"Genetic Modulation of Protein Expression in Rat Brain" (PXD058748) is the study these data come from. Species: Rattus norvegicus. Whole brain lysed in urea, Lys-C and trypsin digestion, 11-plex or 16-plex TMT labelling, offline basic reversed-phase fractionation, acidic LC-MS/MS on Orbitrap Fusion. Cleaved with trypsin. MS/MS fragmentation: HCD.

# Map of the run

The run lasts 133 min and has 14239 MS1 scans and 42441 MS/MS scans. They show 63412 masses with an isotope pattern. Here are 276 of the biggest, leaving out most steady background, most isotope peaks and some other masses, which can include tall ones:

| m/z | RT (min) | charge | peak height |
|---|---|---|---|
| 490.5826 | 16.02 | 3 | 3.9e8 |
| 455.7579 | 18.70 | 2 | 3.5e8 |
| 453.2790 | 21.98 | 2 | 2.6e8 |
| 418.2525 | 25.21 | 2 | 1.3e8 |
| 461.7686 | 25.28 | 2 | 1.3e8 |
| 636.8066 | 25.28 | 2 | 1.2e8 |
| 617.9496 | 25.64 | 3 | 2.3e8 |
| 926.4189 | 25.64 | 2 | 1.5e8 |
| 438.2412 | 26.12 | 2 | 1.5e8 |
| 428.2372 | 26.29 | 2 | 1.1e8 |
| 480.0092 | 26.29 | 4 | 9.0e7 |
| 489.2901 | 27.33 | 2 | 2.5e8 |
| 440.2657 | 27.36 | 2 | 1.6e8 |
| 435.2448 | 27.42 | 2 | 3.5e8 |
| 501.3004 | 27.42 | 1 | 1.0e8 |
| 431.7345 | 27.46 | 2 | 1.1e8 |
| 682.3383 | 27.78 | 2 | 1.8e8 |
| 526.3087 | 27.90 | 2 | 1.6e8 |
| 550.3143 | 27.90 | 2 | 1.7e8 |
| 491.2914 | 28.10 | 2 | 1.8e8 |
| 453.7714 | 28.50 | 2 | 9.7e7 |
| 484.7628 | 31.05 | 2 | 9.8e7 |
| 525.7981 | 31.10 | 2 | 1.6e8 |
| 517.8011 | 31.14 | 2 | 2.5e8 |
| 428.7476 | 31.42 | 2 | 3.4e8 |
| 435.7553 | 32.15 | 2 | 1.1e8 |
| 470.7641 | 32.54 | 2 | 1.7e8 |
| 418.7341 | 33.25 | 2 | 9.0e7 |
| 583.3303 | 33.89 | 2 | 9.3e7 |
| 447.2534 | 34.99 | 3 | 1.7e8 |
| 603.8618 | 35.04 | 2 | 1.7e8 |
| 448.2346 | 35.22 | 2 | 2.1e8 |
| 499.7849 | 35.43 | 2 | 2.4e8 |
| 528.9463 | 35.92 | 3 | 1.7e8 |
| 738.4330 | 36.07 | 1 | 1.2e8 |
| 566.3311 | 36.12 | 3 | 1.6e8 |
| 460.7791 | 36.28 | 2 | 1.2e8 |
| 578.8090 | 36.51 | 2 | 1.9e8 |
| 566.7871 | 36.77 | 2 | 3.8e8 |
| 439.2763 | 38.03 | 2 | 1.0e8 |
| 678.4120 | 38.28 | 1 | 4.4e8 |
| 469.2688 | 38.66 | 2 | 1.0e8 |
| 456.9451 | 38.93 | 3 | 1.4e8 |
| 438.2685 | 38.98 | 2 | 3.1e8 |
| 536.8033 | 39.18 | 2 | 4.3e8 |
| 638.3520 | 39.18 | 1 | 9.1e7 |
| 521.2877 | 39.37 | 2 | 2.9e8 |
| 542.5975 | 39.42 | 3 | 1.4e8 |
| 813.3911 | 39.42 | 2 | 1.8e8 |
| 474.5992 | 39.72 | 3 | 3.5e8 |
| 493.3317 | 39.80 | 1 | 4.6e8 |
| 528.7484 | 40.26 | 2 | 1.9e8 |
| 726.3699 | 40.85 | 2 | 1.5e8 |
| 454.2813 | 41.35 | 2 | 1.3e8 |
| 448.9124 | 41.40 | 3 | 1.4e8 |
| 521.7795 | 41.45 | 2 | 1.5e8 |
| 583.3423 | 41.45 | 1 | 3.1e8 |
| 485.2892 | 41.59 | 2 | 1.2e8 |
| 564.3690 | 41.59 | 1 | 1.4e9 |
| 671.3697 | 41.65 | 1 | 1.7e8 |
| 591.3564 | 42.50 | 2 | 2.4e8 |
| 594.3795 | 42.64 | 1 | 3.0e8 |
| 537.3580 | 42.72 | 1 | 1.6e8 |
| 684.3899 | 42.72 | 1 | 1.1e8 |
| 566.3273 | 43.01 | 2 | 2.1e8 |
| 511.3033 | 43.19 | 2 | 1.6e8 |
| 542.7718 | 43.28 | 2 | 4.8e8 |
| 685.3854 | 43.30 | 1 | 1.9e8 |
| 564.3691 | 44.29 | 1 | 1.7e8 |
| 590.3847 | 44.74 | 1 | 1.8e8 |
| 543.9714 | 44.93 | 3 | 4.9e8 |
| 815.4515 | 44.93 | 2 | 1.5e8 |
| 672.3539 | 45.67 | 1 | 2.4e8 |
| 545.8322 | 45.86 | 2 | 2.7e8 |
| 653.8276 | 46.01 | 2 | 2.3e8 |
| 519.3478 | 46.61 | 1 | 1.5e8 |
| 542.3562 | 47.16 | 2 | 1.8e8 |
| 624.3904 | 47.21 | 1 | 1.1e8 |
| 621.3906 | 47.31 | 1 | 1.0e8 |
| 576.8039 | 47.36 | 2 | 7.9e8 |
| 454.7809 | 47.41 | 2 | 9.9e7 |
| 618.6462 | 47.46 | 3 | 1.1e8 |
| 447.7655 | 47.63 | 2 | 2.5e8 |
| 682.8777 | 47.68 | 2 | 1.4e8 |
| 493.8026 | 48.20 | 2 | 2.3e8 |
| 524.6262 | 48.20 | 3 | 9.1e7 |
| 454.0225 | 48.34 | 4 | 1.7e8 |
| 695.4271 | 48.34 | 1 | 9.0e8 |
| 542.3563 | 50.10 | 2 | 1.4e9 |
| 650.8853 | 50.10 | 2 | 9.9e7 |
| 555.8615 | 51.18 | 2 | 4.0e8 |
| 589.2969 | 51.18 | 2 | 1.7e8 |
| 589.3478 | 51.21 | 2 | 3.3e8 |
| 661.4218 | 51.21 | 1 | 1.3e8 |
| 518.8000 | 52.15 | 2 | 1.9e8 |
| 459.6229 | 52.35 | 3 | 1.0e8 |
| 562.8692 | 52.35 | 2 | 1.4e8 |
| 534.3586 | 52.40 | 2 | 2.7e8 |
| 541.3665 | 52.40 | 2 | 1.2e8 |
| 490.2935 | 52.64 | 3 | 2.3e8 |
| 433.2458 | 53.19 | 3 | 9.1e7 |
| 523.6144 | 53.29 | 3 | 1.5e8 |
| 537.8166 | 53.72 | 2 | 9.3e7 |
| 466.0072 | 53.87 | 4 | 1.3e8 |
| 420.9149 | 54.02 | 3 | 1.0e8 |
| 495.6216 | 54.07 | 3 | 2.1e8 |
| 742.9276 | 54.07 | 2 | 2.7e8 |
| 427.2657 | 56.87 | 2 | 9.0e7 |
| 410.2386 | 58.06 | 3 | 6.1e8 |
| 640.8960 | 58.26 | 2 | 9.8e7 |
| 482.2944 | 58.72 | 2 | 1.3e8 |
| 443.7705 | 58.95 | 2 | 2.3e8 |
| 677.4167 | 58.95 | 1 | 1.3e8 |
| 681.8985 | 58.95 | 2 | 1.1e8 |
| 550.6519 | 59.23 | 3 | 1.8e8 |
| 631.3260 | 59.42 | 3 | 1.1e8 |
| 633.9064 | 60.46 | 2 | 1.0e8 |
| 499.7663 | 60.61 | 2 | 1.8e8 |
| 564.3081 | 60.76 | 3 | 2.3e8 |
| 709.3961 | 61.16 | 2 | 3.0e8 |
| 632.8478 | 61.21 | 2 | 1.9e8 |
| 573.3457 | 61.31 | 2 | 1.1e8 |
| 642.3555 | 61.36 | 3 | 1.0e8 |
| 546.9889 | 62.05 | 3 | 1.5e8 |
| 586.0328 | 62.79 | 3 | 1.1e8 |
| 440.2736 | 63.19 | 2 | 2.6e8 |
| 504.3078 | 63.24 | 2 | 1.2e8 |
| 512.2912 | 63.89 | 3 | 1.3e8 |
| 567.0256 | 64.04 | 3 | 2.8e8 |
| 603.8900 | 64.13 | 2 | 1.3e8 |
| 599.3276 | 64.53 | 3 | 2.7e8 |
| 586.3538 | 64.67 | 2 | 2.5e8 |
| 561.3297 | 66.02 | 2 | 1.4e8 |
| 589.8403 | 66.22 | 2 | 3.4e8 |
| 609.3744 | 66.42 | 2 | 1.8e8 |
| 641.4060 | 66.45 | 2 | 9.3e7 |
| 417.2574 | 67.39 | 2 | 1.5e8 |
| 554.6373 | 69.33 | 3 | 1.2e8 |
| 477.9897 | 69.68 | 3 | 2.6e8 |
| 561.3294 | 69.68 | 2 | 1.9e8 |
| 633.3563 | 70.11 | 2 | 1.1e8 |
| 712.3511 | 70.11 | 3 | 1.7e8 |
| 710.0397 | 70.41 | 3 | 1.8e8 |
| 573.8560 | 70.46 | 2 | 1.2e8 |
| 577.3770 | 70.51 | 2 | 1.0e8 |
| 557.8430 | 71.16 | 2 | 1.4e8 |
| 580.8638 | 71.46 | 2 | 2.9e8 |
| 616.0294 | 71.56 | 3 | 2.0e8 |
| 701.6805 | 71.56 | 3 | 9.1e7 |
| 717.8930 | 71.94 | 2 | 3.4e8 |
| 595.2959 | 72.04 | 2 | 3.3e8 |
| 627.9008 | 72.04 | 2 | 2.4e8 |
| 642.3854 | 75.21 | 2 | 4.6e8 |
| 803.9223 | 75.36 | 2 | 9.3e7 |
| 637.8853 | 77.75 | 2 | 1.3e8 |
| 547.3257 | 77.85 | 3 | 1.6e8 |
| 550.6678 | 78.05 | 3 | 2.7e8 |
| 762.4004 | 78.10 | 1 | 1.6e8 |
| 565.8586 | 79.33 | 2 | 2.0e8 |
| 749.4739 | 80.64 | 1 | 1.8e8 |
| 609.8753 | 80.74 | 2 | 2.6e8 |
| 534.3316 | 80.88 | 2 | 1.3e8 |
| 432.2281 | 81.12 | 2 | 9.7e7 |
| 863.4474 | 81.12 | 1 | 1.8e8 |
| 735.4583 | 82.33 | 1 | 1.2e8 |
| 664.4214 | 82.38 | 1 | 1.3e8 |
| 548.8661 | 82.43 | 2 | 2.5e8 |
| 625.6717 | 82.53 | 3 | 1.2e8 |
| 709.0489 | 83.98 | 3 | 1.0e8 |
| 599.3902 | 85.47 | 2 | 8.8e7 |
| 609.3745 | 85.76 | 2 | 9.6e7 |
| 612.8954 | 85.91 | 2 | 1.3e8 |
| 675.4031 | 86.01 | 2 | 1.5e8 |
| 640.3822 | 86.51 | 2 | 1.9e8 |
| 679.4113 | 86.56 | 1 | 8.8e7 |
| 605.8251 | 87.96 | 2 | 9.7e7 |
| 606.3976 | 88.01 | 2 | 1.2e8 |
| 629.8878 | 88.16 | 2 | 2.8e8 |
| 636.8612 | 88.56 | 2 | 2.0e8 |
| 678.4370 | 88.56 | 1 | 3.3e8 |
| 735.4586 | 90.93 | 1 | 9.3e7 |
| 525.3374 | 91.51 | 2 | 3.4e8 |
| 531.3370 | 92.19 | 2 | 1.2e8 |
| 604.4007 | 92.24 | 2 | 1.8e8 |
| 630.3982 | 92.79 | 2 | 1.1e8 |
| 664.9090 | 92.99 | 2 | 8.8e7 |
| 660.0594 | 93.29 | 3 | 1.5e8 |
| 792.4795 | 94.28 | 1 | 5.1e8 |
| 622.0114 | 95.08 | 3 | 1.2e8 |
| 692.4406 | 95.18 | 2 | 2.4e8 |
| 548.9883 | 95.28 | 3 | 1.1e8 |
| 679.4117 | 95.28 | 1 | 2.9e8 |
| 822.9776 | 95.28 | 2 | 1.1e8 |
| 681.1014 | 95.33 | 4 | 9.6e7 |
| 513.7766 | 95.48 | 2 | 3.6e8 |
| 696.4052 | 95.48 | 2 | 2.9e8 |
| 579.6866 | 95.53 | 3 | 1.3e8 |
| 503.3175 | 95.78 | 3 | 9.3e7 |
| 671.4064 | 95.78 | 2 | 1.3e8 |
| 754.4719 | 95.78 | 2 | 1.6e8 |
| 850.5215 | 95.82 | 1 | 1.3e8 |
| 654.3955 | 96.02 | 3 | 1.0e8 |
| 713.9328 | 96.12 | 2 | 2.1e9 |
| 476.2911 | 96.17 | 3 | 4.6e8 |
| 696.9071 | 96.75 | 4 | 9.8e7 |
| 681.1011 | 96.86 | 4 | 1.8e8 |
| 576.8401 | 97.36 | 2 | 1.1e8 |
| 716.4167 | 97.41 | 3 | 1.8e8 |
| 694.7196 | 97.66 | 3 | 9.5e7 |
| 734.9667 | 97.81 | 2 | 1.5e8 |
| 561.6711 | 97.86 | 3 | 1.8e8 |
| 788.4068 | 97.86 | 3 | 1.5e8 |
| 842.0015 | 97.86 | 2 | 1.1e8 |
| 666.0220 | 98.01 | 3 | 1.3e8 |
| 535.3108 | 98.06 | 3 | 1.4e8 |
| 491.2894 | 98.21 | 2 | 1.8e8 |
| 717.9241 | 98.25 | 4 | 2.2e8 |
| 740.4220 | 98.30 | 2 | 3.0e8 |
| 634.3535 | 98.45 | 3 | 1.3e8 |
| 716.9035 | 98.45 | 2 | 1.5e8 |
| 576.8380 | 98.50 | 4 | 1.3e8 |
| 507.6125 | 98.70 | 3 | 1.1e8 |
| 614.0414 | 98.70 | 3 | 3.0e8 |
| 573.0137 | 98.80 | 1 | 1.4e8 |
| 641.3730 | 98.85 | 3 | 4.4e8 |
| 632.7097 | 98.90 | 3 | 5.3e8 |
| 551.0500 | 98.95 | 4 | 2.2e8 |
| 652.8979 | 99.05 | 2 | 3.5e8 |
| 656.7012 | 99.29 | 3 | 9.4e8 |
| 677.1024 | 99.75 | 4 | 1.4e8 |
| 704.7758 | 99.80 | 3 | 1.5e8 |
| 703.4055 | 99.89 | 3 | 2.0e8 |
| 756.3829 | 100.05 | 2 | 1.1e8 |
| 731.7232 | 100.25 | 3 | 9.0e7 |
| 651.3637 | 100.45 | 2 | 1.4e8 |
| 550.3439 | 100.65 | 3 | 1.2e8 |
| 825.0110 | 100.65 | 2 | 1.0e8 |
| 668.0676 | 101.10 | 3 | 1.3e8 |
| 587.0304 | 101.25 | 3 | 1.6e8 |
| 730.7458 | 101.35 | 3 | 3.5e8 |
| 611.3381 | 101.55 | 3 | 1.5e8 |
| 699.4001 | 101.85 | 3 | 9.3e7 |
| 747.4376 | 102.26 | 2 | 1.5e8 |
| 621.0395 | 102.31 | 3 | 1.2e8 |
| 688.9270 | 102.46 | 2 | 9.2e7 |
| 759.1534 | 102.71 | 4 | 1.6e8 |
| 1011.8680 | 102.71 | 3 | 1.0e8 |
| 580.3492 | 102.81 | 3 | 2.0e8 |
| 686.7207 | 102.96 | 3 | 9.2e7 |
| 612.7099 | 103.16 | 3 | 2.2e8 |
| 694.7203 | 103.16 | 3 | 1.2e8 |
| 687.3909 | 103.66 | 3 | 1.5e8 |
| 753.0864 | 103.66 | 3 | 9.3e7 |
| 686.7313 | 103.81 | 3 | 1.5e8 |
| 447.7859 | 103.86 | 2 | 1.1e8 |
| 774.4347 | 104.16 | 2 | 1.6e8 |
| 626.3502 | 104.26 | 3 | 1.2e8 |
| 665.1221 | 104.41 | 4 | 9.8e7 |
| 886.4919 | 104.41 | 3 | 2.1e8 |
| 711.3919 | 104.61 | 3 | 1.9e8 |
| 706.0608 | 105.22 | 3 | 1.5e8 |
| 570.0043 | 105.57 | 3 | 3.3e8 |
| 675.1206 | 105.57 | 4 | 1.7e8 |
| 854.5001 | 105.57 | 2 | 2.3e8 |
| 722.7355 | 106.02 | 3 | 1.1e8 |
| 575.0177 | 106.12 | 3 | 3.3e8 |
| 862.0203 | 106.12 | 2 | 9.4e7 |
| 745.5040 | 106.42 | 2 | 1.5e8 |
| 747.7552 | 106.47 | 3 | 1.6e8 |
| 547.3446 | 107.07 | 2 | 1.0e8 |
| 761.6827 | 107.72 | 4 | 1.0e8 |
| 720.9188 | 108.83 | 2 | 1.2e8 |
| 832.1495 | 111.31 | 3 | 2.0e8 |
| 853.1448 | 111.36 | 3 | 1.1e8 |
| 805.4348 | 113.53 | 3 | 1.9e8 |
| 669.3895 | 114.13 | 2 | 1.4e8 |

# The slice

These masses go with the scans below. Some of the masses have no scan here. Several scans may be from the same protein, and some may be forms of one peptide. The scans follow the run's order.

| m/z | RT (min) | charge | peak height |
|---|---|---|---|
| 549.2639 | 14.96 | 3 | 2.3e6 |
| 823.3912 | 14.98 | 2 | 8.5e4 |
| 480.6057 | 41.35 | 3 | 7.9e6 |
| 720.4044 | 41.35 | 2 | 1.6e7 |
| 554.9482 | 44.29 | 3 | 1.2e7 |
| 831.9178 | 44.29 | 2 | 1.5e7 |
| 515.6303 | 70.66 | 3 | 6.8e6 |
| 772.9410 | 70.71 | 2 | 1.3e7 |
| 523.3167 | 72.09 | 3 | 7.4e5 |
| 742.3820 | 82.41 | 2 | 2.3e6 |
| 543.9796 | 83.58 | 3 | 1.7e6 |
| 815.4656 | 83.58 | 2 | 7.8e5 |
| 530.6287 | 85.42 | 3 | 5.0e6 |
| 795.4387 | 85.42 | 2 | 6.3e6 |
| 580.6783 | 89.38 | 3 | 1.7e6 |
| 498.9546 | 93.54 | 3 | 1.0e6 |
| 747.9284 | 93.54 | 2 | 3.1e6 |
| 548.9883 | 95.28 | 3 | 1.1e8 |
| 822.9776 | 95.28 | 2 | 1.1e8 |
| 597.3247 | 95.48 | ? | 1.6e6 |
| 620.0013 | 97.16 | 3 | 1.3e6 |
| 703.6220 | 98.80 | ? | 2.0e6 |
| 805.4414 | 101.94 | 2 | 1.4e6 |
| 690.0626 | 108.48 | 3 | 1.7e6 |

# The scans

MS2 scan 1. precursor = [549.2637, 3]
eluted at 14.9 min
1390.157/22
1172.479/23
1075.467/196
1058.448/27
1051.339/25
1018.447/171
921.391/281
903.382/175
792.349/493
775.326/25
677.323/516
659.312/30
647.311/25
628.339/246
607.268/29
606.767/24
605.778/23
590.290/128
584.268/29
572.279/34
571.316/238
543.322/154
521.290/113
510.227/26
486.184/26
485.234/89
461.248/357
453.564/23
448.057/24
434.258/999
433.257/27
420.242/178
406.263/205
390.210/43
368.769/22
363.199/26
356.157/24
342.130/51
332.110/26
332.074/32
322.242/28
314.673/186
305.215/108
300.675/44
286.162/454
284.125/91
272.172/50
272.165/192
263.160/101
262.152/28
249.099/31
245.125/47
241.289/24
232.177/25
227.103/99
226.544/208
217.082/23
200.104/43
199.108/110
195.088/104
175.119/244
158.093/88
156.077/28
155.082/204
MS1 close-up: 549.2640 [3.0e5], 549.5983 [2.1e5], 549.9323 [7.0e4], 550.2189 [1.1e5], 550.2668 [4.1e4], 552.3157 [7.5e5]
Assignment: [+304.2071]-EHGPEDSEAQSR
Confidence: 0.99
From: Large subunit GTPase 1 homolog (Lsg1, Q5BJT6)
Ion assignments: y1 = 175.119 | y2 = 262.152 | y3 = 390.210 | y4 = 461.248 | y5 = 590.290 | y6 = 677.323 | y7 = 792.349 | y8 = 921.391 | y9 = 1018.447 | y10 = 1075.467 | y11^2+ = 606.767 | b1 = 434.258 | b2 = 571.316 | b2^2+ = 286.162 | b3 = 628.339 | b3^2+ = 314.673 | b4^2+ = 363.199 | b6^2+ = 485.234 | y1-17 = 158.093 | y2-17 = 245.125 | y5-18 = 572.279 | y6-18 = 659.312 | y7-17 = 775.326 | y8-18 = 903.382 | y10-17 = 1058.448 | b8-18^2+ = 584.268 | a1 = 406.263 | a2 = 543.322 | int GP = 155.082 | int HG = 195.088 | int PE-28 = 199.108 | int AQ = 200.104 | int SE = 217.082 | int PE = 227.103 | int GPE = 284.125 | int EDS = 332.110 | int PED = 342.130 | tag ion = 305.215 | y11^2+ isotope = 607.268

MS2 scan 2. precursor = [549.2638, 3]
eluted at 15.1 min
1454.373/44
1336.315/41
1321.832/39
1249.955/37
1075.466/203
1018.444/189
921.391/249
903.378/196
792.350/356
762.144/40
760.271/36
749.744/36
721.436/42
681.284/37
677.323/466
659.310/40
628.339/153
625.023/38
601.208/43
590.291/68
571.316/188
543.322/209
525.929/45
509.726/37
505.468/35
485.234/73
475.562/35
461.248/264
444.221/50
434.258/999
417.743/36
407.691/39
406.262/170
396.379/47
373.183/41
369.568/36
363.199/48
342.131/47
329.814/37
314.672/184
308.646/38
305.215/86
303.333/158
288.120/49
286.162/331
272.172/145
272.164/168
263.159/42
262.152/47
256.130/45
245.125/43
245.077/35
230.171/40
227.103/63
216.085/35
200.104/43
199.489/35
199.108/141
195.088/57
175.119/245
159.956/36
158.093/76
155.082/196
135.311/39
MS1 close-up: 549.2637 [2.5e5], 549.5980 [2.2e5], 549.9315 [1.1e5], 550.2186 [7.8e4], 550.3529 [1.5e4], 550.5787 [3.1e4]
The same precursor as scan 1 and at about the same time. The peaks in common include that scan's y2, y4, y5, y6, y7, y8, y9 and y10.
Assignment: [+304.2071]-EHGPEDSEAQSR
Confidence: 0.99
From: Large subunit GTPase 1 homolog (Lsg1, Q5BJT6)
Ion assignments: y1 = 175.119 | y2 = 262.152 | y4 = 461.248 | y5 = 590.291 | y6 = 677.323 | y7 = 792.350 | y8 = 921.391 | y9 = 1018.444 | y9^2+ = 509.726 | y10 = 1075.466 | b1 = 434.258 | b2 = 571.316 | b2^2+ = 286.162 | b3 = 628.339 | b3^2+ = 314.672 | b4^2+ = 363.199 | b6^2+ = 485.234 | y1-17 = 158.093 | y2-17 = 245.125 | y3-17 = 373.183 | y4-17 = 444.221 | y6-18 = 659.310 | y8-18 = 903.378 | a1 = 406.262 | a2 = 543.322 | int GP = 155.082 | int HG = 195.088 | int PE-28 = 199.108 | int AQ = 200.104 | int PE = 227.103 | int ED = 245.077 | int SEA = 288.120 | int PED = 342.131 | tag ion = 305.215

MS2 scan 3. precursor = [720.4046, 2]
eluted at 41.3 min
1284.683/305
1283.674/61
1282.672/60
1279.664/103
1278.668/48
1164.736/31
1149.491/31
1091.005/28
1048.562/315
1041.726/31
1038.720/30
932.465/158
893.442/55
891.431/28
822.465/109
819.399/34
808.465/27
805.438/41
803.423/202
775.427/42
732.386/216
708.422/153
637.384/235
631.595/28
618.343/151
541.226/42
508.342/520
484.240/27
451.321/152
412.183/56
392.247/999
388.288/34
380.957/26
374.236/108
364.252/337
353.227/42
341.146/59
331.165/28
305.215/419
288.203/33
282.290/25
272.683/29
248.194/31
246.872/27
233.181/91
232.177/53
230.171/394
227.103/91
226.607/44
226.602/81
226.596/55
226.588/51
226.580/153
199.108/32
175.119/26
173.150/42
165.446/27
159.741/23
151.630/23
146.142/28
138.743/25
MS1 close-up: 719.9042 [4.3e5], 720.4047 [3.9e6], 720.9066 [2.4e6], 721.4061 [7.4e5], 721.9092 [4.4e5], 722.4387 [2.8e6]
Assignment: [+304.2071]-SPENAEGK[+304.2071]
Confidence: 0.99
From: High mobility group nucleosome-binding domain-containing protein 3 (Hmgn3, Q66H40)
Ion assignments: y1 = 451.321 | y2 = 508.342 | y3 = 637.384 | y4 = 708.422 | y5 = 822.465 | y7 = 1048.562 | b1 = 392.247 | b3 = 618.343 | b4 = 732.386 | b5 = 803.423 | b6 = 932.465 | y5-17 = 805.438 | a1 = 364.252 | a5 = 775.427 | int PE-28 = 199.108 | int PE = 227.103 | int PEN = 341.146 | int PENA = 412.183 | int PENAE = 541.226 | tag ion = 305.215

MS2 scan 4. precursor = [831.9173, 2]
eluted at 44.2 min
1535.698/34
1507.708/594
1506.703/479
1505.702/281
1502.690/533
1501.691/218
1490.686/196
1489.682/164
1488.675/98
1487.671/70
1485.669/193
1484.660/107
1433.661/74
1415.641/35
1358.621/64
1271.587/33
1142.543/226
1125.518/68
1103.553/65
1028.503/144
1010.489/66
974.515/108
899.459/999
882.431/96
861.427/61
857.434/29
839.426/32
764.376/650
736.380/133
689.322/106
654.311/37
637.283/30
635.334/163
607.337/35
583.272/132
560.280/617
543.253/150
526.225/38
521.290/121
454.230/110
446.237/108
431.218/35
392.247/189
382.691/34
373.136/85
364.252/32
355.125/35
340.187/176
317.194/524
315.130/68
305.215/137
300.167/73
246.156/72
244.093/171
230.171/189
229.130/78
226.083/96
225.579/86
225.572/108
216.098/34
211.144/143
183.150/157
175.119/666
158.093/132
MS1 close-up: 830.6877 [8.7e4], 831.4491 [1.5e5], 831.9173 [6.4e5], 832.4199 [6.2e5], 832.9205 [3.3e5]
Assignment: [+304.2071]-SENEPIENEAAR
Confidence: 0.99
From: Succinate--CoA ligase [GDP-forming] subunit beta, mitochondrial (Suclg2, A0A8I6AHY6)
Ion assignments: y1 = 175.119 | y2 = 246.156 | y3 = 317.194 | y4 = 446.237 | y5 = 560.280 | y6 = 689.322 | y8 = 899.459 | y9 = 1028.503 | y10 = 1142.543 | y11 = 1271.587 | b1 = 392.247 | b2 = 521.290 | b3 = 635.334 | b4 = 764.376 | b5 = 861.427 | b6 = 974.515 | b7 = 1103.553 | y1-17 = 158.093 | y2-17 = 229.130 | y3-17 = 300.167 | y5-17 = 543.253 | y8-17 = 882.431 | y9-18 = 1010.489 | y10-17 = 1125.518 | a1 = 364.252 | a3 = 607.337 | a4 = 736.380 | int PI-28 = 183.150 | int PI = 211.144 | int EN-28 = 216.098 | int EN-18 = 226.083 | int EN = 244.093 | int NEA = 315.130 | int EPI = 340.187 | int ENE-18 = 355.125 | int ENE = 373.136 | int NEPI = 454.230 | int PIENE = 583.272 | int PIENEA = 654.311 | tag ion = 305.215

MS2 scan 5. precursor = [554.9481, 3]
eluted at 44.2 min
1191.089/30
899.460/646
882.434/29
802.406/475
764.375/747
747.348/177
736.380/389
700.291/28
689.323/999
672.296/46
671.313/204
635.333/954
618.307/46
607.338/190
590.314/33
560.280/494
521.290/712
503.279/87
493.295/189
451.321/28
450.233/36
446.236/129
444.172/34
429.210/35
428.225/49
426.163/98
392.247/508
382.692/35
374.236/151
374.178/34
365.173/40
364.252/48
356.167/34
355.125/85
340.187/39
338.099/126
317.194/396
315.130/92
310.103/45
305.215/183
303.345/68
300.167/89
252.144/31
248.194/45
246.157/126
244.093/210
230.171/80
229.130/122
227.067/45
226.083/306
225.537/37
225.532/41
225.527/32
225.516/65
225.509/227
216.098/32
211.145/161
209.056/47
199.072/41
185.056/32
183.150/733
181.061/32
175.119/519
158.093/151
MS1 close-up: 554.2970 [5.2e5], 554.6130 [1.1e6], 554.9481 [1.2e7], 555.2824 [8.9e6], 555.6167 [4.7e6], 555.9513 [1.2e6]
Same neutral mass as scan 4, at another charge and at about the same time. Shared peaks include scan 4's b4, y1, y2, y3, y4, y5, y6 and y8.
Assignment: [+304.2071]-SENEPIENEAAR
Confidence: 0.99
From: Succinate--CoA ligase [GDP-forming] subunit beta, mitochondrial (Suclg2, A0A8I6AHY6)
Ion assignments: y1 = 175.119 | y2 = 246.157 | y3 = 317.194 | y4 = 446.236 | y5 = 560.280 | y6 = 689.323 | y7 = 802.406 | y8 = 899.460 | y8^2+ = 450.233 | b1 = 392.247 | b2 = 521.290 | b3 = 635.333 | b4 = 764.375 | y1-17 = 158.093 | y2-17 = 229.130 | y3-17 = 300.167 | y4-18 = 428.225 | y4-17 = 429.210 | y6-18 = 671.313 | y6-17 = 672.296 | y8-17 = 882.434 | b2-18 = 503.279 | b3-17 = 618.307 | b4-17 = 747.348 | a1 = 364.252 | a2 = 493.295 | a3 = 607.338 | a4 = 736.380 | int PI-28 = 183.150 | int PI = 211.145 | int EN-28 = 216.098 | int EN-18 = 226.083 | int EN = 244.093 | int NEA = 315.130 | int EPI = 340.187 | int ENEA = 444.172 | tag ion = 305.215

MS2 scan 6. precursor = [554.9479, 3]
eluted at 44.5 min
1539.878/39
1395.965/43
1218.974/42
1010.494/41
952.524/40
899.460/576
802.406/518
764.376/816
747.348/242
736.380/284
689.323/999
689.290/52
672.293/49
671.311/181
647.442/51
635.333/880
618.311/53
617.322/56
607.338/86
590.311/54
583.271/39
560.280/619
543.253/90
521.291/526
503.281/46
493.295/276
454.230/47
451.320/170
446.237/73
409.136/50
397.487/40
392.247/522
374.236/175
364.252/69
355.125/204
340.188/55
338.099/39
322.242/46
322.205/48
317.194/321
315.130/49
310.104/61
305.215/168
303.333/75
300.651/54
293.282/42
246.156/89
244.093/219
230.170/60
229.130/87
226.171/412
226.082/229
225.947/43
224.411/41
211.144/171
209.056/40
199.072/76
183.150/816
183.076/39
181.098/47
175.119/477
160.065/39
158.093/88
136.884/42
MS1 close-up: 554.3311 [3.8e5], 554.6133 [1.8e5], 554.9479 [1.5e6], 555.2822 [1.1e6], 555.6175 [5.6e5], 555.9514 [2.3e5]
Same precursor as scan 5 and at about the same time. The peaks in common include that scan's y1, y2, y3, y4, y5, y6, y7 and y8.
Assignment: [+304.2071]-SENEPIENEAAR
Confidence: 0.99
From: Succinate--CoA ligase [GDP-forming] subunit beta, mitochondrial (Suclg2, A0A8I6AHY6)
Ion assignments: y1 = 175.119 | y2 = 246.156 | y3 = 317.194 | y4 = 446.237 | y5 = 560.280 | y6 = 689.323 | y7 = 802.406 | y8 = 899.460 | b1 = 392.247 | b2 = 521.291 | b3 = 635.333 | b4 = 764.376 | y1-17 = 158.093 | y2-17 = 229.130 | y5-17 = 543.253 | y6-18 = 671.311 | y6-17 = 672.293 | y9-18 = 1010.494 | b2-18 = 503.281 | b3-18 = 617.322 | b3-17 = 618.311 | b4-17 = 747.348 | a1 = 364.252 | a2 = 493.295 | a3 = 607.338 | a4 = 736.380 | int PI-28 = 183.150 | int PI = 211.144 | int EN-18 = 226.082 | int EN = 244.093 | int NEA = 315.130 | int EPI = 340.188 | int NEPI = 454.230 | int PIENE = 583.271 | tag ion = 305.215

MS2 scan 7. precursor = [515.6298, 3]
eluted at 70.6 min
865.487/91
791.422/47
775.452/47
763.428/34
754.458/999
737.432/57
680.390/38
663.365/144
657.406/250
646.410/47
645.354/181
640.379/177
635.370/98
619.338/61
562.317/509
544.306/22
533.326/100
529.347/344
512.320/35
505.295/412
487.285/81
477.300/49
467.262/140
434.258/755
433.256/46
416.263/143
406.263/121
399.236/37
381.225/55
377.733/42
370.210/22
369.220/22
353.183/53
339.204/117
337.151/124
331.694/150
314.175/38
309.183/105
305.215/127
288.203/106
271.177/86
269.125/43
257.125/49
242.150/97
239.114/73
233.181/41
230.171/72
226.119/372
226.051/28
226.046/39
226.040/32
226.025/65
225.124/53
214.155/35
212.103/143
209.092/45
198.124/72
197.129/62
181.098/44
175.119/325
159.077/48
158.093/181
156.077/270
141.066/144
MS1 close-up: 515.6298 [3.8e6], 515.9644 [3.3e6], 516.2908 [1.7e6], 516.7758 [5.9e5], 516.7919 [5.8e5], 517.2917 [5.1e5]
Assignment: [+304.2071]-EAGTQPQLQIR
Confidence: 0.99
From: Hypoxia up-regulated protein 1 (Hyou1, Q63617)
Ion assignments: y1 = 175.119 | y2 = 288.203 | y3 = 416.263 | y4 = 529.347 | y5 = 657.406 | y6 = 754.458 | y6^2+ = 377.733 | b1 = 434.258 | b2 = 505.295 | b3 = 562.317 | b4 = 663.365 | b5 = 791.422 | y1-17 = 158.093 | y2-17 = 271.177 | y3-17 = 399.236 | y4-17 = 512.320 | y5-17 = 640.379 | y6-17 = 737.432 | y6-17^2+ = 369.220 | y7-17 = 865.487 | b2-18 = 487.285 | b3-18 = 544.306 | b4-18 = 645.354 | a1 = 406.263 | a2 = 477.300 | a4 = 635.370 | a5 = 763.428 | int GT-18 = 141.066 | int GT = 159.077 | int QP-28 = 198.124 | int QL-28 = 214.155 | int QP = 226.119 | int QL = 242.150 | int PQL = 339.204 | int QLQ = 370.210 | int QPQL = 467.262 | tag ion = 305.215

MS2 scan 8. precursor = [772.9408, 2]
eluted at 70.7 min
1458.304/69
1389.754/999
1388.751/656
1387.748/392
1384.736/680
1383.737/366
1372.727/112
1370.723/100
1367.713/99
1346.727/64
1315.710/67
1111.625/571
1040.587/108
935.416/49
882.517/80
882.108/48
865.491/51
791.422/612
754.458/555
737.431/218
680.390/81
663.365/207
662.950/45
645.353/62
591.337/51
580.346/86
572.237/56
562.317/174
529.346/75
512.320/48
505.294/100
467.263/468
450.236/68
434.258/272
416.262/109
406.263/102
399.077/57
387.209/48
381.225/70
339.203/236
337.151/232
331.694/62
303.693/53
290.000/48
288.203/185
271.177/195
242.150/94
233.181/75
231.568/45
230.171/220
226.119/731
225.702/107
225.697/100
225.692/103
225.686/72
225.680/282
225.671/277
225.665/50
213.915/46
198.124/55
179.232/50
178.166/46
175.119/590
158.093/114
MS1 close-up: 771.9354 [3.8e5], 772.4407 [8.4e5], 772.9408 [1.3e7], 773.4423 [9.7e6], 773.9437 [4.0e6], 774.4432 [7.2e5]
Same neutral mass as scan 7, at another charge and at about the same time. Recurring here: scan 7's b3, b4, b5, y1, y2, y3, y4 and y6.
Assignment: [+304.2071]-EAGTQPQLQIR
Confidence: 0.99
From: Hypoxia up-regulated protein 1 (Hyou1, Q63617)
Ion assignments: y1 = 175.119 | y2 = 288.203 | y3 = 416.262 | y4 = 529.346 | y6 = 754.458 | y7 = 882.517 | y9 = 1040.587 | y10 = 1111.625 | b1 = 434.258 | b2 = 505.294 | b3 = 562.317 | b4 = 663.365 | b5 = 791.422 | y1-17 = 158.093 | y2-17 = 271.177 | y4-17 = 512.320 | y6-17 = 737.431 | y7-17 = 865.491 | b4-18 = 645.353 | a1 = 406.263 | int PQL = 339.203 | int QPQL = 467.263 | int PQLQI = 580.346

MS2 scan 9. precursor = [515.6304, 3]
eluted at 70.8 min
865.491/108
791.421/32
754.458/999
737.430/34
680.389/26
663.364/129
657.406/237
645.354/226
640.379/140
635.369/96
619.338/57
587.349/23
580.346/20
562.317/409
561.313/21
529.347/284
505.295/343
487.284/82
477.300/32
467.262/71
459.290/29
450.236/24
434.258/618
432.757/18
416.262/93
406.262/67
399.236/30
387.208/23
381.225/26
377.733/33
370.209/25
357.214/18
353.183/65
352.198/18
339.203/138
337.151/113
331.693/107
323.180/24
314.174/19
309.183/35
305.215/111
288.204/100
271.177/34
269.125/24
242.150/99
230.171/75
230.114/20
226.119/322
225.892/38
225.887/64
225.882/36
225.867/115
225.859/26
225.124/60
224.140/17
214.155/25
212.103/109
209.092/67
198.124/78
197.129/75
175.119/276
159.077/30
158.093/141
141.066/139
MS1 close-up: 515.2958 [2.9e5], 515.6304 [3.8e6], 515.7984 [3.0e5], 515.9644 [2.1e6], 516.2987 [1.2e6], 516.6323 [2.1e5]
Same precursor as scan 7 and at about the same time. The peaks in common include scan 7's b5, y1, y2, y3, y4, y5, y6 and y6^2+.
Assignment: [+304.2071]-EAGTQPQLQIR
Confidence: 0.99
From: Hypoxia up-regulated protein 1 (Hyou1, Q63617)
Ion assignments: y1 = 175.119 | y2 = 288.204 | y3 = 416.262 | y4 = 529.347 | y5 = 657.406 | y6 = 754.458 | y6^2+ = 377.733 | b1 = 434.258 | b2 = 505.295 | b3 = 562.317 | b4 = 663.364 | b5 = 791.421 | y1-17 = 158.093 | y2-17 = 271.177 | y3-17 = 399.236 | y5-17 = 640.379 | y6-17 = 737.430 | y7-17 = 865.491 | b2-18 = 487.284 | b4-18 = 645.354 | a1 = 406.262 | a2 = 477.300 | a4 = 635.369 | int GT-18 = 141.066 | int GT = 159.077 | int QP-28 = 198.124 | int TQ-18 = 212.103 | int QL-28 = 214.155 | int QP = 226.119 | int TQ = 230.114 | int QL = 242.150 | int PQL = 339.203 | int QLQ = 370.209 | int QPQL = 467.262 | int PQLQI = 580.346 | tag ion = 305.215

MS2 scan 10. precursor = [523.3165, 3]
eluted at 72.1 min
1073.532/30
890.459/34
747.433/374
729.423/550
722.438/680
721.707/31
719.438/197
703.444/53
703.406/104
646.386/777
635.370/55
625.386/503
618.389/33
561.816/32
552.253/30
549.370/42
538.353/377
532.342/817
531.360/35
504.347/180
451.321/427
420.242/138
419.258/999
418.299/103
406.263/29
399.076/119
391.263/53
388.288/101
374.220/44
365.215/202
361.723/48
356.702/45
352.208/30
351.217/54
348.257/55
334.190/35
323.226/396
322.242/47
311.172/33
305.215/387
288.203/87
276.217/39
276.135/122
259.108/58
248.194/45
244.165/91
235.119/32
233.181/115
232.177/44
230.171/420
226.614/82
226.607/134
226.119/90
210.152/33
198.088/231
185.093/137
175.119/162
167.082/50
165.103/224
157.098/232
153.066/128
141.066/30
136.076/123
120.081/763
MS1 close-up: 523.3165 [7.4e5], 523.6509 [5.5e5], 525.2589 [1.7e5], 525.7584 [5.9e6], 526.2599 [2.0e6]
Assignment: [+304.2071]-NLNTVPSSK[+304.2071]
Confidence: 0.99
From: VWFA and cache domain-containing protein 1 (Cachd1, A0A8I6A388)
Ion assignments: y1 = 451.321 | y2 = 538.353 | y3 = 625.386 | y4 = 722.438 | y4^2+ = 361.723 | b1 = 419.258 | b2 = 532.342 | b3 = 646.386 | b4 = 747.433 | b4-18 = 729.423 | a1 = 391.263 | a2 = 504.347 | a3 = 618.389 | a4 = 719.438 | int PS-28 = 157.098 | int PS-18 = 167.082 | int PS = 185.093 | tag ion = 305.215

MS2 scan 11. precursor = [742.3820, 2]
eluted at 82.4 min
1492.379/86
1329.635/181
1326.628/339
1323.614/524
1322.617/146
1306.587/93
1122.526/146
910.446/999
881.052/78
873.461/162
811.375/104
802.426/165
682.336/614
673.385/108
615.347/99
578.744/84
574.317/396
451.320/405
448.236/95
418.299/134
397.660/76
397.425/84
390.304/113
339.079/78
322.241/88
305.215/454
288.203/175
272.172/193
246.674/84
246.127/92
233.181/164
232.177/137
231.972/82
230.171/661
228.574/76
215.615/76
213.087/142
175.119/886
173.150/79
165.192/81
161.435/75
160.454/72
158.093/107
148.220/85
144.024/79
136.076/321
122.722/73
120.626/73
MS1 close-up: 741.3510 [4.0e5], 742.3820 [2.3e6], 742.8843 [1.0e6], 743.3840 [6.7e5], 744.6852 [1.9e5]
Assignment: [+304.2071]-GPDVEAYC[+57.0215]LR
Confidence: 0.99
From: TMEM9 domain family, member B (Tmem9b, D3ZW49)
Ion assignments: y1 = 175.119 | y2 = 288.203 | y3 = 448.236 | y5 = 682.336 | y6 = 811.375 | y7 = 910.446 | y9 = 1122.526 | b3 = 574.317 | b4 = 673.385 | b5 = 802.426 | b6 = 873.461 | y1-17 = 158.093 | int PD = 213.087 | Imm-Y = 136.076 | tag ion = 305.215

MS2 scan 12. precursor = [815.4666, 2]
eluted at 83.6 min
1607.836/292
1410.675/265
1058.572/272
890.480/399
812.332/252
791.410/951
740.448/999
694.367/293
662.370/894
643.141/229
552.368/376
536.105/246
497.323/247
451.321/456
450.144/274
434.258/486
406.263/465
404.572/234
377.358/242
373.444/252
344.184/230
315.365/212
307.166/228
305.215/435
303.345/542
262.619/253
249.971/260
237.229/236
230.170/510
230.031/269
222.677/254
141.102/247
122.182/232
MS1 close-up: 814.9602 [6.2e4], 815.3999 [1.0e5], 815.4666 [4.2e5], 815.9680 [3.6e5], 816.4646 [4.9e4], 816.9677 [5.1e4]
Assignment: [+304.2071]-ELDEVTSTK[+304.2071]
Confidence: 0.99
From: GRIP and coiled-coil domain-containing protein 2 (Gcc2, D3ZZL9)
Ion assignments: y1 = 451.321 | y2 = 552.368 | y4 = 740.448 | b1 = 434.258 | b3 = 662.370 | b4 = 791.410 | b5 = 890.480 | a1 = 406.263 | tag ion = 305.215

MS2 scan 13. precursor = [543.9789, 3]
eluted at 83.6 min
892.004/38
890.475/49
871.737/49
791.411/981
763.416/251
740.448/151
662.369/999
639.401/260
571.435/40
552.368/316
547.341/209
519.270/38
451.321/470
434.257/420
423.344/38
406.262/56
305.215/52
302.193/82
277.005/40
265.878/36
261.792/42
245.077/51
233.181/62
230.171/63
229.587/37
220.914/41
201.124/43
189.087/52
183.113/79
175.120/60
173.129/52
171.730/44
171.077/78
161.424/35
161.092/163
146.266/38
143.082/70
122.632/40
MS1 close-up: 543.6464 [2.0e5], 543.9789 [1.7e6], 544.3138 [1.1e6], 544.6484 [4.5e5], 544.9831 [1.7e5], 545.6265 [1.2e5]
The same neutral mass as scan 12, at another charge and at about the same time. Recurring here: scan 12's b1, b3, b4, b5, y1, y2 and y4.
Assignment: [+304.2071]-ELDEVTSTK[+304.2071]
Confidence: 0.99
From: GRIP and coiled-coil domain-containing protein 2 (Gcc2, D3ZZL9)
Ion assignments: y1 = 451.321 | y2 = 552.368 | y3 = 639.401 | y4 = 740.448 | b1 = 434.257 | b2 = 547.341 | b3 = 662.369 | b4 = 791.411 | b5 = 890.475 | a1 = 406.262 | a4 = 763.416 | int TS-28 = 161.092 | int TS-18 = 171.077 | int VT-28 = 173.129 | int VT-18 = 183.113 | int TS = 189.087 | int VT = 201.124 | int DE = 245.077 | tag ion = 305.215

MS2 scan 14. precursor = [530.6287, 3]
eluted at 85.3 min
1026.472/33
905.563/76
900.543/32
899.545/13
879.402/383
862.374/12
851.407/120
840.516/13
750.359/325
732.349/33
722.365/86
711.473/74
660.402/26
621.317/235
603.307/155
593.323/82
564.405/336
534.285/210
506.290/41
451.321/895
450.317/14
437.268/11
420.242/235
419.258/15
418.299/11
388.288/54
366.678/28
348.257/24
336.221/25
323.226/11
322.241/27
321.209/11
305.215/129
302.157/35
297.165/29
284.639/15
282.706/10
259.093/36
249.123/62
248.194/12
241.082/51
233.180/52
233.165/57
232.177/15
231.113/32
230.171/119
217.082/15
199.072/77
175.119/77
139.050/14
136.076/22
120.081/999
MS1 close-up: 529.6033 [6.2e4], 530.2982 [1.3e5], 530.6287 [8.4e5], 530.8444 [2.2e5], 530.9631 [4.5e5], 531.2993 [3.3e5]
Assignment: [+304.2071]-DNSEEFLK[+304.2071]
Confidence: 0.99
From: Ataxin 2 (Atxn2, A0A8I5ZRB2)
Ion assignments: y1 = 451.321 | y2 = 564.405 | y2^2+ = 282.706 | y3 = 711.473 | y4 = 840.516 | b1 = 420.242 | b2 = 534.285 | b3 = 621.317 | b4 = 750.359 | b5 = 879.402 | b6 = 1026.472 | b3-18 = 603.307 | b4-18 = 732.349 | b5-17 = 862.374 | a2 = 506.290 | a3 = 593.323 | a4 = 722.365 | a5 = 851.407 | int SE-18 = 199.072 | int SE = 217.082 | int EE-18 = 241.082 | int EE = 259.093 | Imm-F = 120.081 | tag ion = 305.215

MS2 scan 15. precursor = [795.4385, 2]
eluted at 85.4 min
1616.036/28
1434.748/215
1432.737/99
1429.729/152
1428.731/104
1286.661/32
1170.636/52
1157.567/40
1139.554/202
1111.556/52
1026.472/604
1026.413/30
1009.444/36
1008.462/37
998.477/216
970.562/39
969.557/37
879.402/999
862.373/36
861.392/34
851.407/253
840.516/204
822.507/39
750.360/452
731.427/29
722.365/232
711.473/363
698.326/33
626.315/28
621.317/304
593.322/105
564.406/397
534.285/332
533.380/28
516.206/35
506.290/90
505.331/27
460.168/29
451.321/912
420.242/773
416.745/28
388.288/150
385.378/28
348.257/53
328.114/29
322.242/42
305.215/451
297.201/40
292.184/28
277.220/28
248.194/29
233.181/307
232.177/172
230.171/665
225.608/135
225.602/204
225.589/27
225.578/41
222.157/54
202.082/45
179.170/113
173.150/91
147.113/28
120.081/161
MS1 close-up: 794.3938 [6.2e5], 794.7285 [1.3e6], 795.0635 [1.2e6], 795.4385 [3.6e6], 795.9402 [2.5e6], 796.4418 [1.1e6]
Same neutral mass as scan 14, at another charge and at about the same time. Shared peaks include scan 14's b3, b4, b5, b6, y1, y2, y3 and y4.
Assignment: [+304.2071]-DNSEEFLK[+304.2071]
Confidence: 0.99
From: Ataxin 2 (Atxn2, A0A8I5ZRB2)
Ion assignments: y1 = 451.321 | y2 = 564.406 | y3 = 711.473 | y4 = 840.516 | y5 = 969.557 | y7 = 1170.636 | b1 = 420.242 | b2 = 534.285 | b3 = 621.317 | b4 = 750.360 | b5 = 879.402 | b6 = 1026.472 | b7 = 1139.554 | y4-18 = 822.507 | b5-18 = 861.392 | b5-17 = 862.373 | b6-18 = 1008.462 | b6-17 = 1009.444 | a2 = 506.290 | a3 = 593.322 | a4 = 722.365 | a5 = 851.407 | a6 = 998.477 | a7 = 1111.556 | int NS = 202.082 | int NSEE = 460.168 | Imm-F = 120.081 | tag ion = 305.215 | y5 isotope = 970.562

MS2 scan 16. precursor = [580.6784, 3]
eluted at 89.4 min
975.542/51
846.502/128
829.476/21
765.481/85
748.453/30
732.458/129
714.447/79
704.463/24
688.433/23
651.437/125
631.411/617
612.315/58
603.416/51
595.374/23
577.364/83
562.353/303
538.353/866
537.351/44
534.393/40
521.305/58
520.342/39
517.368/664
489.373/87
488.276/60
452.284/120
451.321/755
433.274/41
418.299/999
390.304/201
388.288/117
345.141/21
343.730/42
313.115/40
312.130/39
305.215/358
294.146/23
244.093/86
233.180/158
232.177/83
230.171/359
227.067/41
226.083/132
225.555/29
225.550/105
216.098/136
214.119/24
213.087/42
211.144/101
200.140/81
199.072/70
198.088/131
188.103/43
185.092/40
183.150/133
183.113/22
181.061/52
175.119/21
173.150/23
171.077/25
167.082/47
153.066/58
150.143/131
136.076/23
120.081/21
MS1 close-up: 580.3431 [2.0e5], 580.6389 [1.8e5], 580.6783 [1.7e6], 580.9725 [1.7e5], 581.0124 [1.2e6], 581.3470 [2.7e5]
Assignment: [+304.2071]-LVNTNENLSK[+304.2071]
Confidence: 0.99
From: Vesicle transport through interaction with t-SNAREs homolog 1B (Vti1b, P58200)
Ion assignments: y1 = 451.321 | y2 = 538.353 | y3 = 651.437 | y4 = 765.481 | b1 = 418.299 | b2 = 517.368 | b3 = 631.411 | b4 = 732.458 | b5 = 846.502 | b6 = 975.542 | y2-18 = 520.342 | y4-17 = 748.453 | b4-18 = 714.447 | b5-17 = 829.476 | a1 = 390.304 | a2 = 489.373 | a3 = 603.416 | a4 = 704.463 | int NT-28 = 188.103 | int NT-18 = 198.088 | int VN = 214.119 | int NT = 216.098 | int NE-18 = 226.083 | int NE = 244.093 | int TNE = 345.141 | tag ion = 305.215

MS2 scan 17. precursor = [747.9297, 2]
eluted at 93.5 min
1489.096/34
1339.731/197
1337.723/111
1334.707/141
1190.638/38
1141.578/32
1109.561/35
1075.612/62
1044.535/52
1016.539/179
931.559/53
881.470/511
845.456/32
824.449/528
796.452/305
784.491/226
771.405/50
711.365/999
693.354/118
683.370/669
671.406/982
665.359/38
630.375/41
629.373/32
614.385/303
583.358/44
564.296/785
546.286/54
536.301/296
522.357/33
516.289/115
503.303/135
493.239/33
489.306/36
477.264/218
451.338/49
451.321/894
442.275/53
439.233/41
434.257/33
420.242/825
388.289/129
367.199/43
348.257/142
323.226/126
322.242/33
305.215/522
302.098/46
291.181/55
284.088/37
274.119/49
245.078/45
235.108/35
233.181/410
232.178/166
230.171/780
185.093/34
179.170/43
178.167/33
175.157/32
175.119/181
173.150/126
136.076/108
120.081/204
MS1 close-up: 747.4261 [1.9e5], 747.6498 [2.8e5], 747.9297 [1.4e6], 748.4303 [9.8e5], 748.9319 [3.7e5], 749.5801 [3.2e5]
Assignment: [+304.2071]-DGSFIGYK[+304.2071]
Confidence: 0.99
From: RAC-gamma serine/threonine-protein kinase (Akt3, Q63484) (or a close relative)
Ion assignments: y1 = 451.321 | y2 = 614.385 | y3 = 671.406 | y4 = 784.491 | y5 = 931.559 | y7 = 1075.612 | b1 = 420.242 | b2 = 477.264 | b3 = 564.296 | b4 = 711.365 | b5 = 824.449 | b6 = 881.470 | b7 = 1044.535 | b3-18 = 546.286 | b4-18 = 693.354 | a3 = 536.301 | a4 = 683.370 | a5 = 796.452 | a7 = 1016.539 | int SF = 235.108 | Imm-F = 120.081 | Imm-Y = 136.076 | tag ion = 305.215

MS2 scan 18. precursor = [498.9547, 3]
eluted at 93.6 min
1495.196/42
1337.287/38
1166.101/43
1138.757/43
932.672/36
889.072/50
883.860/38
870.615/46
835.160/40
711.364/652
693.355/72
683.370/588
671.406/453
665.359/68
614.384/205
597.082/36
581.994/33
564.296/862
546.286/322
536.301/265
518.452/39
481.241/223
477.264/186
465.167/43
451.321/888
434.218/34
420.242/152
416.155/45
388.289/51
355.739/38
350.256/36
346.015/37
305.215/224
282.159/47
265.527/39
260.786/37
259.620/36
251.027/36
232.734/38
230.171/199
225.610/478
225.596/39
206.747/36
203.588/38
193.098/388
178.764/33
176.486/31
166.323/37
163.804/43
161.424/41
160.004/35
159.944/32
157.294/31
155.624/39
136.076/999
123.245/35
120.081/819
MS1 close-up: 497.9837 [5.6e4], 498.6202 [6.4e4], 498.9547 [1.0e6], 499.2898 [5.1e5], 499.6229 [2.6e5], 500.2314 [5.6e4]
Same neutral mass as scan 17, in a different charge state and at about the same time. Recurring here: scan 17's b1, b2, b3, b4, y1, y2 and y3.
Assignment: [+304.2071]-DGSFIGYK[+304.2071]
Confidence: 0.99
From: RAC-gamma serine/threonine-protein kinase (Akt3, Q63484) (or a close relative)
Ion assignments: y1 = 451.321 | y2 = 614.384 | y3 = 671.406 | b1 = 420.242 | b2 = 477.264 | b3 = 564.296 | b4 = 711.364 | b3-18 = 546.286 | b4-18 = 693.355 | a3 = 536.301 | a4 = 683.370 | Imm-F = 120.081 | Imm-Y = 136.076 | tag ion = 305.215

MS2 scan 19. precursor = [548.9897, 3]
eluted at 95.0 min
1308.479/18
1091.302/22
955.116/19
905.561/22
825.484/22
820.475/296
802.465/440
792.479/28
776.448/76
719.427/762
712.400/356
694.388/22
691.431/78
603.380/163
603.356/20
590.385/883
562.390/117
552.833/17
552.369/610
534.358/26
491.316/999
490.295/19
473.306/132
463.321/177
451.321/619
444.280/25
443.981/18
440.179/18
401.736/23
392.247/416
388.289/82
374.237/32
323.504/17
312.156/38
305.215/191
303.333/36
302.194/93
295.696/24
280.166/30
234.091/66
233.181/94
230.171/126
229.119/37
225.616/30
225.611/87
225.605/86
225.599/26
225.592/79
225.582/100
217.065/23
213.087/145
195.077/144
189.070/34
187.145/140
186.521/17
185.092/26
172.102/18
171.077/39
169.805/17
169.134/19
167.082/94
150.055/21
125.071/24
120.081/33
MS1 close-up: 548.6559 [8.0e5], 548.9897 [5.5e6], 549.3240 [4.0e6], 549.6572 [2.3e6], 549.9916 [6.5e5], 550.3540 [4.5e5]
Assignment: [+304.2071]-SVVETLC[+57.0215]TK[+304.2071]
Confidence: 0.99
From: Inositol polyphosphate-5-phosphatase A (Inpp5a, D3ZZX1)
Ion assignments: y1 = 451.321 | y2 = 552.369 | y3 = 712.400 | y4 = 825.484 | b1 = 392.247 | b2 = 491.316 | b3 = 590.385 | b4 = 719.427 | b5 = 820.475 | y2-18 = 534.358 | y3-18 = 694.388 | b2-18 = 473.306 | b5-18 = 802.465 | a2 = 463.321 | a3 = 562.390 | a4 = 691.431 | a5 = 792.479 | int VE = 229.119 | tag ion = 305.215

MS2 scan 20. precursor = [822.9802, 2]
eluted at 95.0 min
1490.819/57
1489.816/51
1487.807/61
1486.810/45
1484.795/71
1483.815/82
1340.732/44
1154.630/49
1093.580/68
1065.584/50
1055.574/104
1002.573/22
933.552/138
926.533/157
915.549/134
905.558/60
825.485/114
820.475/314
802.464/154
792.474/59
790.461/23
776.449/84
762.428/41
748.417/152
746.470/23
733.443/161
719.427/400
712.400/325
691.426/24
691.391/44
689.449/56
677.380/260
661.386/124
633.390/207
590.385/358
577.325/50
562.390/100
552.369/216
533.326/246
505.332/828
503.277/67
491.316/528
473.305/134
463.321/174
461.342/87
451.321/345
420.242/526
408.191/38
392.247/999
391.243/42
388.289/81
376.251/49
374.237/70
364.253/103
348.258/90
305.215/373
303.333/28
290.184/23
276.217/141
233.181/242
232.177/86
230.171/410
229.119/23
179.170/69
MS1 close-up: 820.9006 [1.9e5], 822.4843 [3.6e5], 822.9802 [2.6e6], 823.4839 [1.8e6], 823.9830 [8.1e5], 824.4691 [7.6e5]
Same neutral mass as scan 19, in a different charge state and at about the same time. The peaks in common include scan 19's b2, b3, b4, b5, y1, y2, y3 and y4.
Assignment: [+304.2071]-SVVETLC[+57.0215]TK[+304.2071]
Confidence: 0.99
From: Inositol polyphosphate-5-phosphatase A (Inpp5a, D3ZZX1)
Ion assignments: y1 = 451.321 | y2 = 552.369 | y3 = 712.400 | y4 = 825.485 | y5 = 926.533 | y6 = 1055.574 | b1 = 392.247 | b2 = 491.316 | b3 = 590.385 | b4 = 719.427 | b5 = 820.475 | b6 = 933.552 | b2-18 = 473.305 | b5-18 = 802.464 | b6-18 = 915.549 | a1 = 364.253 | a2 = 463.321 | a3 = 562.390 | int VE = 229.119 | tag ion = 305.215

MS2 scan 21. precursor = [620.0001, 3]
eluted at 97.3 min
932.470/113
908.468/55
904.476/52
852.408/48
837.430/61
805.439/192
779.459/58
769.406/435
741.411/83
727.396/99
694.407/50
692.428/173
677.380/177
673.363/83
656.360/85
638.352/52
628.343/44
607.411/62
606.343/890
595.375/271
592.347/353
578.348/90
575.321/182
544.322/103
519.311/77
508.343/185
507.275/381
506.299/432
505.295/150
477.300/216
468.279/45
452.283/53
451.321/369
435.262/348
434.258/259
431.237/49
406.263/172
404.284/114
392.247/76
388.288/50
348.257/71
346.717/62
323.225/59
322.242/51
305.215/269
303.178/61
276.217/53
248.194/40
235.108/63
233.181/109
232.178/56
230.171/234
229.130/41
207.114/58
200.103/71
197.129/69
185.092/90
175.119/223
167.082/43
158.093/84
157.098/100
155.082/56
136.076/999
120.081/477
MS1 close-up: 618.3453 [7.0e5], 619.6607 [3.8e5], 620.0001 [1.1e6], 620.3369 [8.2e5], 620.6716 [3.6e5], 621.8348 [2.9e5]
Assignment: [+304.2071]-SDVYYFSPSGK[+304.2071]
Confidence: 0.99
From: RCG46680, isoform CRA_b (rCG_46680, A6IY09)
Ion assignments: y1 = 451.321 | y2 = 508.343 | y3 = 595.375 | y4 = 692.428 | y4^2+ = 346.717 | y5 = 779.459 | b1 = 392.247 | b2 = 507.275 | b3 = 606.343 | b4 = 769.406 | b5 = 932.470 | a3 = 578.348 | a4 = 741.411 | a5 = 904.476 | int SP-28 = 157.098 | int SP-18 = 167.082 | int SP = 185.092 | int FS-28 = 207.114 | int FS = 235.108 | Imm-F = 120.081 | Imm-Y = 136.076 | tag ion = 305.215

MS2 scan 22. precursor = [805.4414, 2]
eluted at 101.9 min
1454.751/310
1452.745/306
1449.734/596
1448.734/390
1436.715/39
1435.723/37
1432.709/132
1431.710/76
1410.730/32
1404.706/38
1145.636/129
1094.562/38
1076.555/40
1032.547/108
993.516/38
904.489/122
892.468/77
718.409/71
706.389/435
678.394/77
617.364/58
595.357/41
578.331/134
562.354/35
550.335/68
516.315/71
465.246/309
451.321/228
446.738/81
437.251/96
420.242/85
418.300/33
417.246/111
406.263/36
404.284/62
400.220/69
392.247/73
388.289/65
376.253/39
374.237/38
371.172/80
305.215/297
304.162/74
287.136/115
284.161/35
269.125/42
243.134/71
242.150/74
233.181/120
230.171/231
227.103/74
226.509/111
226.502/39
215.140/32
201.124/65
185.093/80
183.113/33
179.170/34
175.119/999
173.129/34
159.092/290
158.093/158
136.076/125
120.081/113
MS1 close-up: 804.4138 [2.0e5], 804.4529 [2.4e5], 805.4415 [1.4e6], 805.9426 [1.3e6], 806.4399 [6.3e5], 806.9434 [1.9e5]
Assignment: [+304.2071]-C[+57.0215]LQWTTVIER
Confidence: 0.99
From: RAC-gamma serine/threonine-protein kinase (Akt3, Q63484) (or a close relative)
Ion assignments: y1 = 175.119 | y2 = 304.162 | y3 = 417.246 | y4 = 516.315 | y5 = 617.364 | y6 = 718.409 | y7 = 904.489 | y8 = 1032.547 | y9 = 1145.636 | b1 = 465.246 | b2 = 578.331 | b3 = 706.389 | b4 = 892.468 | b5 = 993.516 | b6 = 1094.562 | y1-17 = 158.093 | y2-17 = 287.136 | y3-17 = 400.220 | b6-18 = 1076.555 | a1 = 437.251 | a2 = 550.335 | a3 = 678.394 | int TV-28 = 173.129 | int TV-18 = 183.113 | int TV = 201.124 | int IE-28 = 215.140 | int LQ = 242.150 | int IE = 243.134 | Imm-W = 159.092 | tag ion = 305.215

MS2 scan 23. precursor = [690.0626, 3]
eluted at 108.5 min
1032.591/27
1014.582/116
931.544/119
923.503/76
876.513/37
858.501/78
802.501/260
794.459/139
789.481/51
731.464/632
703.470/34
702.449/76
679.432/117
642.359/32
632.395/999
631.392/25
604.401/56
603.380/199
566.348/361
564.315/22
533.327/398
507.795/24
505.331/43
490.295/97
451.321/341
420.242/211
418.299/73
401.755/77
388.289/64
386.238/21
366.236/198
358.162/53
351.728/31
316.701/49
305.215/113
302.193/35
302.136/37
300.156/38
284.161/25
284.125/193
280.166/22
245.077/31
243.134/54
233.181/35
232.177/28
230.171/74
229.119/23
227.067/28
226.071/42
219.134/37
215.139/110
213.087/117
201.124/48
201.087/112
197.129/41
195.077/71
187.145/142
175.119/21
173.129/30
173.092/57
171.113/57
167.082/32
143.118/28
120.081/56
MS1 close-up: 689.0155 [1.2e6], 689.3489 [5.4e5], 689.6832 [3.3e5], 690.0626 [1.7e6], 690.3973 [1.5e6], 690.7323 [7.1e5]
Assignment: [+304.2071]-DIVVAETLEDLDK[+304.2071]
Confidence: 0.99
From: Reticulocalbin-3 (Rcn3, I6L9G5)
Ion assignments: y1 = 451.321 | y2 = 566.348 | y3 = 679.432 | y4 = 794.459 | y5 = 923.503 | b1 = 420.242 | b2 = 533.327 | b3 = 632.395 | b4 = 731.464 | b5 = 802.501 | b6 = 931.544 | b7 = 1032.591 | b7-18 = 1014.582 | a2 = 505.331 | a3 = 604.401 | a4 = 703.470 | int VA-28 = 143.118 | int VA = 171.113 | int AE-28 = 173.092 | int TL-28 = 187.145 | int TL-18 = 197.129 | int AE = 201.087 | int DL-28 = 201.124 | int TL = 215.139 | int ED-18 = 227.067 | int DL = 229.119 | int LE = 243.134 | int ED = 245.077 | int AET-18 = 284.125 | int VAE = 300.156 | int AET = 302.136 | int LED = 358.162 | tag ion = 305.215

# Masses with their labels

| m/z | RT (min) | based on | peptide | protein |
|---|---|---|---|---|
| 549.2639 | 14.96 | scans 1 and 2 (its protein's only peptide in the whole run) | [+304.2071]-EHGPEDSEAQSR | Lsg1 (rests on one peptide) |
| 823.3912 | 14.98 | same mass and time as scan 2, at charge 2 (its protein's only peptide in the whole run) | [+304.2071]-EHGPEDSEAQSR | Lsg1 (rests on one peptide) |
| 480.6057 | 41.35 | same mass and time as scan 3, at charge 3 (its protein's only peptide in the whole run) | [+304.2071]-SPENAEGK[+304.2071] | Hmgn3 (rests on one peptide) |
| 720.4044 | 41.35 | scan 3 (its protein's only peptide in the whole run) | [+304.2071]-SPENAEGK[+304.2071] | Hmgn3 (rests on one peptide) |
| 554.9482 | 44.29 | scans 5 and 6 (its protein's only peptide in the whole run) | [+304.2071]-SENEPIENEAAR | Suclg2 (rests on one peptide) |
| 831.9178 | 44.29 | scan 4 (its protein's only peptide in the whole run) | [+304.2071]-SENEPIENEAAR | Suclg2 (rests on one peptide) |
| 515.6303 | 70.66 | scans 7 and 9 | [+304.2071]-EAGTQPQLQIR | Hyou1 |
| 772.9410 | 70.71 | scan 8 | [+304.2071]-EAGTQPQLQIR | Hyou1 |
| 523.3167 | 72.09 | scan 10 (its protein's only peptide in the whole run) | [+304.2071]-NLNTVPSSK[+304.2071] | Cachd1 (rests on one peptide) |
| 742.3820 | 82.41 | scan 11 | [+304.2071]-GPDVEAYC[+57.0215]LR | Tmem9b |
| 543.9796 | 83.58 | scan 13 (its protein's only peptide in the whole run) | [+304.2071]-ELDEVTSTK[+304.2071] | Gcc2 (rests on one peptide) |
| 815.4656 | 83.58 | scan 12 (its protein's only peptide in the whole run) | [+304.2071]-ELDEVTSTK[+304.2071] | Gcc2 (rests on one peptide) |
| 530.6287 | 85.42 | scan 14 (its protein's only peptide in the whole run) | [+304.2071]-DNSEEFLK[+304.2071] | Atxn2 (rests on one peptide) |
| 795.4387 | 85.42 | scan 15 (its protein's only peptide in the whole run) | [+304.2071]-DNSEEFLK[+304.2071] | Atxn2 (rests on one peptide) |
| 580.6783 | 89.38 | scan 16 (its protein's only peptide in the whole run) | [+304.2071]-LVNTNENLSK[+304.2071] | Vti1b (rests on one peptide) |
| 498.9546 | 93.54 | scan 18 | [+304.2071]-DGSFIGYK[+304.2071] | Akt3 (or a close relative) |
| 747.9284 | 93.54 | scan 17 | [+304.2071]-DGSFIGYK[+304.2071] | Akt3 (or a close relative) |
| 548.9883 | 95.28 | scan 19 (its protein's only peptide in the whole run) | [+304.2071]-SVVETLC[+57.0215]TK[+304.2071] | Inpp5a (rests on one peptide) |
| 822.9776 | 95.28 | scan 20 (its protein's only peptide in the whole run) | [+304.2071]-SVVETLC[+57.0215]TK[+304.2071] | Inpp5a (rests on one peptide) |
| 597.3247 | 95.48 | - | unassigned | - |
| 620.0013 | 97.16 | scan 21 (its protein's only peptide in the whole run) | [+304.2071]-SDVYYFSPSGK[+304.2071] | RCG46680, isoform CRA_b (A6IY09) (rests on one peptide) |
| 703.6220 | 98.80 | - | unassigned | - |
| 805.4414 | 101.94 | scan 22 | [+304.2071]-C[+57.0215]LQWTTVIER | Akt3 (or a close relative) |
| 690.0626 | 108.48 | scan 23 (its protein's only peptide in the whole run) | [+304.2071]-DIVVAETLEDLDK[+304.2071] | Rcn3 (rests on one peptide) |

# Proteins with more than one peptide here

- Scans 17, 18 and 22: 2 peptides of RAC-gamma serine/threonine-protein kinase (Akt3, Q63484). These scans cover residues 32-39 and 76-85 of its 479 residues. Each could also come from a close relative.